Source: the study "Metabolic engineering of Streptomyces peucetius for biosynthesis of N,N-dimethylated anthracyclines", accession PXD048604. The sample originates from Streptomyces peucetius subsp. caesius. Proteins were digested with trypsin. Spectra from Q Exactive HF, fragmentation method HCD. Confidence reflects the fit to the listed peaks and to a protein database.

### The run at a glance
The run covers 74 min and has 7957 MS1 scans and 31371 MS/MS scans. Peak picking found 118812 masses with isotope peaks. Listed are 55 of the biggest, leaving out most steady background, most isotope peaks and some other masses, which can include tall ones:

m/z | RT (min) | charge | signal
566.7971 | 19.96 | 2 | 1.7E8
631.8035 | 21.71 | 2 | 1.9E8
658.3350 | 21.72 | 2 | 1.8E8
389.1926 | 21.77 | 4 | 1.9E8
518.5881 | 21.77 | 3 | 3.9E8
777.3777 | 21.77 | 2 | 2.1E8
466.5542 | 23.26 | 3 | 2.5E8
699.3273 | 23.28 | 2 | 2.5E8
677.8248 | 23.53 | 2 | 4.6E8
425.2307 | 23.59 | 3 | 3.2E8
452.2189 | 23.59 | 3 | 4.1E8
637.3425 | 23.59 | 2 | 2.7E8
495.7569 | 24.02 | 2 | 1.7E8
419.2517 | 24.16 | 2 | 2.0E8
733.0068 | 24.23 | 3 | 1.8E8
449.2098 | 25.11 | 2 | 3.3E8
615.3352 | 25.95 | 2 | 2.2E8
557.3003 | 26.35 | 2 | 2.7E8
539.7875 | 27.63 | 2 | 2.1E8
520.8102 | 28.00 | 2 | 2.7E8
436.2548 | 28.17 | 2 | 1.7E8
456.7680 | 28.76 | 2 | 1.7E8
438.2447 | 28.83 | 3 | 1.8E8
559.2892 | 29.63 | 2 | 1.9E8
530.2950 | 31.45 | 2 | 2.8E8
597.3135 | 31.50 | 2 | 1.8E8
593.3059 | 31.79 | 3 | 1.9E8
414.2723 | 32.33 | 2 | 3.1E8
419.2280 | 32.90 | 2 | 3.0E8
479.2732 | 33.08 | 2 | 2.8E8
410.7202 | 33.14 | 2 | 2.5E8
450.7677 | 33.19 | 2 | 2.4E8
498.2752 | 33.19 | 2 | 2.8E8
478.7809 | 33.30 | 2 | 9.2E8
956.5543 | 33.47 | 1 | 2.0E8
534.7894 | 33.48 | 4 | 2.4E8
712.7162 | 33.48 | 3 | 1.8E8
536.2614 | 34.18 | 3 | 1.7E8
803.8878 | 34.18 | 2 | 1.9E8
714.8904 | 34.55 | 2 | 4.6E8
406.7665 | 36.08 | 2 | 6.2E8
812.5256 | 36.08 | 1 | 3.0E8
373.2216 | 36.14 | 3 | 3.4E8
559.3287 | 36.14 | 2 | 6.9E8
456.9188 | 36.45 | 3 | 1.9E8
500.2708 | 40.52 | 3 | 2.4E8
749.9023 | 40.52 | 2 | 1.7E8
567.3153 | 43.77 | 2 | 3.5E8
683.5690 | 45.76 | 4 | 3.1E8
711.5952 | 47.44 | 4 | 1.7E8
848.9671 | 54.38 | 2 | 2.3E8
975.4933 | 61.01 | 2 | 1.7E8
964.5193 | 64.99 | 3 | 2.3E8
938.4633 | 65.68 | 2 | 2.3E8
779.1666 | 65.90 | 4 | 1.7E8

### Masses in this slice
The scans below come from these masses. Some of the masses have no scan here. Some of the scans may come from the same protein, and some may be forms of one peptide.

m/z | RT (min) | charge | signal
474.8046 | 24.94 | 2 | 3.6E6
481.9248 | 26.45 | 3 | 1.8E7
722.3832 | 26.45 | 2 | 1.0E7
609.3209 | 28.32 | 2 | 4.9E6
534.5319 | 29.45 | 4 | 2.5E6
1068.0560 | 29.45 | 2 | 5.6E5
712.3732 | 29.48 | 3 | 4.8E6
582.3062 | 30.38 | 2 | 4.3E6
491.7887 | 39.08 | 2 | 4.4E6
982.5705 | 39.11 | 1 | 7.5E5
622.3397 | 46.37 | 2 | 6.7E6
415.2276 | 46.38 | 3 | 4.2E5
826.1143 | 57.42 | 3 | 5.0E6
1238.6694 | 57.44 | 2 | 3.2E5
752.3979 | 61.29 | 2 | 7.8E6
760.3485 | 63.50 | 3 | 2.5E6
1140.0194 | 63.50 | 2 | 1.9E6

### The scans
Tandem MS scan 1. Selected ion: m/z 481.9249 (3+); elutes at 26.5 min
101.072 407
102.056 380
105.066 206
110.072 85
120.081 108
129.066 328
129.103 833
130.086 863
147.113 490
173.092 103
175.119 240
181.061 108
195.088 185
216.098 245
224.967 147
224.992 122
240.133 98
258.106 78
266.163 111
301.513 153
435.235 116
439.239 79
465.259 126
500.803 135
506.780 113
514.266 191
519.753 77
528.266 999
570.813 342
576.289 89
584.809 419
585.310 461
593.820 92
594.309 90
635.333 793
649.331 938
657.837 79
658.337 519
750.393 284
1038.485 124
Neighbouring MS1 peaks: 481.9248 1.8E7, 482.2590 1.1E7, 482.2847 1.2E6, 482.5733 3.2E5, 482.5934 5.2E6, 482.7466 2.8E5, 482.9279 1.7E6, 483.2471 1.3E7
Call: GAEADRIRGELEK
Match probability: 0.99
Other candidates: n/a
Peak labels:
y1 +K 147.113
y8++ 500.803
y11+++ +EAD 439.239
b2 +GA 129.066
b3 +E 258.106
b8++ 435.235
b10++ +GE 528.266
b11++ +L 584.809
b12++ +E 649.331
y1-H2O 129.103
y1-NH3 130.086
b10-NH3++ 519.753
b11-NH3++ 576.289
a2 101.072
immonium E 102.056
b11++ 13C 585.310

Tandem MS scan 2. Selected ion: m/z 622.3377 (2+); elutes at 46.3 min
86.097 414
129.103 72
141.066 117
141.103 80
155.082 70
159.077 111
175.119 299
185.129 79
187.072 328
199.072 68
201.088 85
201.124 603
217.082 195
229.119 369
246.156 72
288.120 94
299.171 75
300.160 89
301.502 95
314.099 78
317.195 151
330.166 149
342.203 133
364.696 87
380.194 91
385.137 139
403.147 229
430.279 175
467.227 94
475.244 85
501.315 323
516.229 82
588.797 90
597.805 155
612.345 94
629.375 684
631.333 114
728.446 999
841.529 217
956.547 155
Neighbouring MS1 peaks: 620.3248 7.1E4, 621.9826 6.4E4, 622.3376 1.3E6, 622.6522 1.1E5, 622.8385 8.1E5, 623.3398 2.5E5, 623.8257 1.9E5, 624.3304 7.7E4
Call: ADTDIVQALAAR
Match probability: 0.99
Other candidates: n/a
Peak labels:
y1 +R 175.119
y2 +A 246.156
y3 +A 317.195
y4 +L 430.279
y5 +A 501.315
y6 +Q 629.375
y7 +V 728.446
y8 +I 841.529
y9 +D 956.547
b2 +AD 187.072
b3 +T 288.120
b4 +D 403.147
b5 +I 516.229
y6-NH3 612.345
b4-H2O 385.137
a2 159.077
internal-AL 185.129
internal-DT-H2O 199.072
internal-DI-CO 201.124
internal-DT 217.082
internal-DI 229.119
internal-VQA 299.171
internal-TDI 330.166
immonium L/I 86.097

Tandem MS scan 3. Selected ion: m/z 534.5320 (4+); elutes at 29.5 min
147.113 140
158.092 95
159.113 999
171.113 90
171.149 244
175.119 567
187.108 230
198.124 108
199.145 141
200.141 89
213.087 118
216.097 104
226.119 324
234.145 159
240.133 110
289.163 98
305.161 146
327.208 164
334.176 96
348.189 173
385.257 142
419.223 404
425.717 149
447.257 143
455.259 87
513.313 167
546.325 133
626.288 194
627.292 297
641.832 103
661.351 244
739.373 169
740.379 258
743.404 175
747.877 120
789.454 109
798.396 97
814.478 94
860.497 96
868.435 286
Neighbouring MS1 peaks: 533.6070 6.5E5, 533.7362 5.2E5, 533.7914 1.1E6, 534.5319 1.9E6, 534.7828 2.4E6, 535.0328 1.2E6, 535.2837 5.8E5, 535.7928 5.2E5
Call: SVPQKTPDYSATAKDVVNSK
Match probability: 0.99
Other candidates: n/a
Peak labels:
y1 +K 147.113
y2 +S 234.145
y3 +N 348.189
y4 +V 447.257
y5 +V 546.325
y6 +D 661.351
y7 +K 789.454
y8 +A 860.497
y12++ 641.832
y14++ +PD 747.877
y15++ +T 798.396
b2 +SV 187.108
y14-NH3++ 739.373
a2 159.113
internal-PQKT 455.259

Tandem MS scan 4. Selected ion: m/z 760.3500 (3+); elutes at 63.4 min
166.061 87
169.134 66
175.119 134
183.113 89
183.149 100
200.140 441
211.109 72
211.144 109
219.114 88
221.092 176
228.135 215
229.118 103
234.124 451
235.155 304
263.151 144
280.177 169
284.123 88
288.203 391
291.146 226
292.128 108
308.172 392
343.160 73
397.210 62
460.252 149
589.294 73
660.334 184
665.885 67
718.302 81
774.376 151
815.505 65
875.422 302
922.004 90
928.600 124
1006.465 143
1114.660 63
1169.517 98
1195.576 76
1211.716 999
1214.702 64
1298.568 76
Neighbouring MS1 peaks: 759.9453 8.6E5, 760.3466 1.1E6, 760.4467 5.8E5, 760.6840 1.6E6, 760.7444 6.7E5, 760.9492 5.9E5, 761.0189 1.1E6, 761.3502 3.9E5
Call: NLDASYAFVEYMTNAENQAK
Match probability: 0.99
Other candidates: n/a
Peak labels:
y4 460.252
y5 +E 589.294
y6 +A 660.334
y7 +N 774.376
y8 +T 875.422
y9 +M 1006.465
y10 +Y 1169.517
y11 +E 1298.568
b2 +NL 228.135
b3 +D 343.160
b2-NH3 211.109
b7-NH3 718.302
a2 200.140

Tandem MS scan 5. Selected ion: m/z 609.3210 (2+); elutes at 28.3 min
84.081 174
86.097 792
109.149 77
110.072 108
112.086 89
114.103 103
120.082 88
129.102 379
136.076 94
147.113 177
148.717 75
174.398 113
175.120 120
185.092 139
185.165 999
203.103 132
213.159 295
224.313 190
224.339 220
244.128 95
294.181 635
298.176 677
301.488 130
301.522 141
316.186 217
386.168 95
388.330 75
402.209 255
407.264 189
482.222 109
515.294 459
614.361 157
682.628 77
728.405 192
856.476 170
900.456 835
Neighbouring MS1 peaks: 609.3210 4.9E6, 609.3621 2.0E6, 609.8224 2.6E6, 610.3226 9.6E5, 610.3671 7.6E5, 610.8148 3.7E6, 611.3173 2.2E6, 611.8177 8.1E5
Call: no confident match

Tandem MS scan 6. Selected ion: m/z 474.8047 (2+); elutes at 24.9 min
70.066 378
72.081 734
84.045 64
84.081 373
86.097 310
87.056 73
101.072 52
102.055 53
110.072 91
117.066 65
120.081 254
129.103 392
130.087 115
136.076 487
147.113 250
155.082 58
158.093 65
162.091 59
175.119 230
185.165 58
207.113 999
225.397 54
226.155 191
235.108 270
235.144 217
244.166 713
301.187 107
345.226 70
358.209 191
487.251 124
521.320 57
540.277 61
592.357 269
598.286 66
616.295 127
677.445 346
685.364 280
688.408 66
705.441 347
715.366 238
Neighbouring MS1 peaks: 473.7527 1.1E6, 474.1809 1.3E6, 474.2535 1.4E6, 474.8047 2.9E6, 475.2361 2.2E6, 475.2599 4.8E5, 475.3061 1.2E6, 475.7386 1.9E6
Call: RPVPAALPK
Match probability: 0.99
Other candidates: n/a
Peak labels:
y1 +K 147.113
y2 +P 244.166
b5 521.320
b6 +A 592.357
b7 +L 705.441
y1-H2O 129.103
y1-NH3 130.087
y2-H2O 226.155
b7-NH3 688.408
a7 677.445
immonium P 70.066
immonium V 72.081
immonium K-NH3 84.081
immonium L/I 86.097
Likely co-fragmented peptide: SFVEEGPGK/2 at m/z 475.24, with b2 235.108, y3 301.187, y4 358.209, y5 487.251, y6 616.295, y7 715.366

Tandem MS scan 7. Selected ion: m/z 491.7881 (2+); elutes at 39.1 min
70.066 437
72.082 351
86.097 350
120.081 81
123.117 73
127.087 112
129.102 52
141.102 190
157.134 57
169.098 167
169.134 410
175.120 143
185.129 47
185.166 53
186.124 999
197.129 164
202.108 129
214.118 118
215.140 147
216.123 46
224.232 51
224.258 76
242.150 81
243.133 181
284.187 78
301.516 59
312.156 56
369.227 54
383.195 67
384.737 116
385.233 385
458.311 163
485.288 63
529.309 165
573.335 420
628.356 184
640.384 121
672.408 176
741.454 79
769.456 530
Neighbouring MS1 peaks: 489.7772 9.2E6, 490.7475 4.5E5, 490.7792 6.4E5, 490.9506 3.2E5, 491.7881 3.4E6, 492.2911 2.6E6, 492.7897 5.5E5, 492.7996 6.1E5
Call: NVPVDAVLR
Match probability: 0.99
Other candidates: n/a
Peak labels:
y1 +R 175.120
y4 +AVL 458.311
y5 +D 573.335
y6 +V 672.408
y7 +P 769.456
y7++ 385.233
b2 +NV 214.118
a2 186.124
internal-VP-CO 169.134
internal-VP 197.129
internal-PVD 312.156
internal-PVDA 383.195
immonium P 70.066
immonium V 72.082
immonium L/I 86.097

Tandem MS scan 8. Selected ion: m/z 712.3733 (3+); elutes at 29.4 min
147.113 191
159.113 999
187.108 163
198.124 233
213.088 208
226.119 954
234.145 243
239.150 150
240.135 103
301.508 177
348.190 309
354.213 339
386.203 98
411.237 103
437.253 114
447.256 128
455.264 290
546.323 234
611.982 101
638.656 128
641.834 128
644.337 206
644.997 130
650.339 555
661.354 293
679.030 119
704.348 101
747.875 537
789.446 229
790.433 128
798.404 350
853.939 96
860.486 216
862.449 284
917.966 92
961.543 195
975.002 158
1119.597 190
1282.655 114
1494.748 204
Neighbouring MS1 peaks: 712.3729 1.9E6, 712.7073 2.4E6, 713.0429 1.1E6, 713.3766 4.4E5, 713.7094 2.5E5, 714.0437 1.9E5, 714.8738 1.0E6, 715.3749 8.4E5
The same neutral mass as scan 3, at another charge and at about the same time. The peaks in common include that scan's y4, y5, y6, y7, y8, y12++, y14++ and y15++.
Call: SVPQKTPDYSATAKDVVNSK
Match probability: 0.99
Other candidates: n/a
Peak labels:
y1 +K 147.113
y2 +S 234.145
y3 +N 348.190
y4 +V 447.256
y5 +V 546.323
y6 +D 661.354
y7 +K 789.446
y8 +A 860.486
y9 +T 961.543
y11 +SA 1119.597
y12 +Y 1282.655
y12++ 641.834
y14 +PD 1494.748
y14++ 747.875
y15++ +T 798.404
y16++ +K 862.449
y18++ +PQ 975.002
y18+++ 650.339
b2 +SV 187.108
y16-NH3++ 853.939
y17-NH3++ 917.966
a2 159.113
internal-PQ-CO 198.124
internal-PD 213.088
internal-PQ 226.119
internal-PQK 354.213
internal-PQKT 455.264

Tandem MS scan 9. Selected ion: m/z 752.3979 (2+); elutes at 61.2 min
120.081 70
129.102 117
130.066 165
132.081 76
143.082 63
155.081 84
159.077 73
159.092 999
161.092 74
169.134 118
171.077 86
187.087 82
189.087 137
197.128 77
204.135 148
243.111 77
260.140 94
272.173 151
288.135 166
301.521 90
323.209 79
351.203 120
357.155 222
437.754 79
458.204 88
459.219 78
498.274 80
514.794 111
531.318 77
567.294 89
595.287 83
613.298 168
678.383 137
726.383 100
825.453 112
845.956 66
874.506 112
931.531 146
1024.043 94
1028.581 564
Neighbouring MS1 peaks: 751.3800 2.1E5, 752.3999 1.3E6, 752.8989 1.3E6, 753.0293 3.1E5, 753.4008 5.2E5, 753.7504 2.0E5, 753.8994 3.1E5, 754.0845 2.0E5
Call: STWTPGPVFDLVGK
Match probability: 0.99
Other candidates: n/a
Peak labels:
y2 +GK 204.135
y5 +DLV 531.318
y6 +F 678.383
y8 +PV 874.506
y8++ 437.754
y9 +G 931.531
y10 +P 1028.581
y10++ 514.794
b2 +ST 189.087
y1-H2O 129.102
b2-H2O 171.077
b3-H2O 357.155
b4-H2O 458.204
a2 161.092
internal-PG 155.081
internal-PV-CO 169.134
internal-PV 197.128
internal-TW-CO 260.140
internal-TW 288.135
internal-PGPV 351.203
internal-PGPVF 498.274
internal-PGPVFD 613.298
immonium F 120.081
immonium W 159.092

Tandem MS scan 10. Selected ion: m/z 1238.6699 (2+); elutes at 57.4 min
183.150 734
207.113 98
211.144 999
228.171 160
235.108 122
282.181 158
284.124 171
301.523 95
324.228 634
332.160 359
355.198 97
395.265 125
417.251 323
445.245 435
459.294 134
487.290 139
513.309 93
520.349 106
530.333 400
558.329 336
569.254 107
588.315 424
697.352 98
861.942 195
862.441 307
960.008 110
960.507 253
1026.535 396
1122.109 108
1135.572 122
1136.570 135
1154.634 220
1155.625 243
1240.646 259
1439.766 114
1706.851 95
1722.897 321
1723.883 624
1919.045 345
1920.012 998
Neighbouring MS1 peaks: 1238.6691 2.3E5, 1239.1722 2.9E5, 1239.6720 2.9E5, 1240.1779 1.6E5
Call: YAPLLPVPADVADKPNLNPGWTK
Match probability: 0.90
Other candidates: n/a
Peak labels:
y5 588.315
y9 1026.535
y10 +K 1154.634
y13 +VAD 1439.766
y16 +PAD 1722.897
y16++ 861.942
y18++ +PV 960.008
b2 +YA 235.108
b3 +P 332.160
b4 +L 445.245
b5 +L 558.329
a2 207.113
a4 417.251
a5 530.333
internal-APL 282.181
internal-PAD 284.124
internal-PLL 324.228
internal-APLL 395.265
internal-PLLPV 520.349
internal-PADVAD 569.254
y16++ 13C 862.441

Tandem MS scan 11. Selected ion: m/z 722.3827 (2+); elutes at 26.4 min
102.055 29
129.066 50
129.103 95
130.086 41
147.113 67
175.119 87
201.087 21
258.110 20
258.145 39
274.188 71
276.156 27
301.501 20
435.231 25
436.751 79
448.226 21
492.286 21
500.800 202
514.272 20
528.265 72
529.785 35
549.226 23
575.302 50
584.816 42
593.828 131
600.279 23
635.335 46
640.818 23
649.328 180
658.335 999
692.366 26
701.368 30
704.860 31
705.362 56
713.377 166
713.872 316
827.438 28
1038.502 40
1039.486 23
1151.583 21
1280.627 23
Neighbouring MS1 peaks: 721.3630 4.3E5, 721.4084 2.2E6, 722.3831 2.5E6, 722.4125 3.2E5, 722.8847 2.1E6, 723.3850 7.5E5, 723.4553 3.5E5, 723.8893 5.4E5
Same neutral mass as scan 1, in a different charge state and at about the same time. Shared peaks include scan 1's b2, b3, b8++, b10++, b11++, b12++, y1 and y8++.
Call: GAEADRIRGELEK
Match probability: 0.99
Other candidates: n/a
Peak labels:
y1 +K 147.113
y2 +E 276.156
y5 +GEL 575.302
y8++ +RIR 500.800
y10++ +AD 593.828
b2 +GA 129.066
b3 +E 258.110
b6 +ADR 600.279
b8++ +IR 435.231
b10++ +GE 528.265
b11++ +L 584.816
b12++ +E 649.328
y1-H2O 129.103
y1-NH3 130.086
y2-H2O 258.145
y8-NH3++ 492.286
b10-NH3 1038.502
b11-NH3 1151.583
b12-NH3 1280.627
b12-NH3++ 640.818
precursor-H2O++ 713.377
precursor-NH3++ 713.872
internal-AE 201.087
immonium E 102.055

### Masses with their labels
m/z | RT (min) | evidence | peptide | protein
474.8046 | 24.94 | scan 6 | RPVPAALPK | -
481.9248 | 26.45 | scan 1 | GAEADRIRGELEK | -
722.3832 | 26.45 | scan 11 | GAEADRIRGELEK | -
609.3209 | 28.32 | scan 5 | unlabelled | -
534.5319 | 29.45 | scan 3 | SVPQKTPDYSATAKDVVNSK | -
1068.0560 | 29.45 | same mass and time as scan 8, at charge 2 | SVPQKTPDYSATAKDVVNSK | -
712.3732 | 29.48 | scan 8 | SVPQKTPDYSATAKDVVNSK | -
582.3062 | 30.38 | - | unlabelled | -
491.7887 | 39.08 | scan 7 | NVPVDAVLR | -
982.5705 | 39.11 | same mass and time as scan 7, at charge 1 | NVPVDAVLR | -
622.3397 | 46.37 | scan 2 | ADTDIVQALAAR | npdG
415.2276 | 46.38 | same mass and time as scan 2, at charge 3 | ADTDIVQALAAR | npdG
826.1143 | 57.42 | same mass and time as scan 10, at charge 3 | YAPLLPVPADVADKPNLNPGWTK | -
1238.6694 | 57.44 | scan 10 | YAPLLPVPADVADKPNLNPGWTK | -
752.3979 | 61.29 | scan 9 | STWTPGPVFDLVGK | -
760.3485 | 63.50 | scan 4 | NLDASYAFVEYMTNAENQAK | -
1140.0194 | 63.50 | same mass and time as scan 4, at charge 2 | NLDASYAFVEYMTNAENQAK | -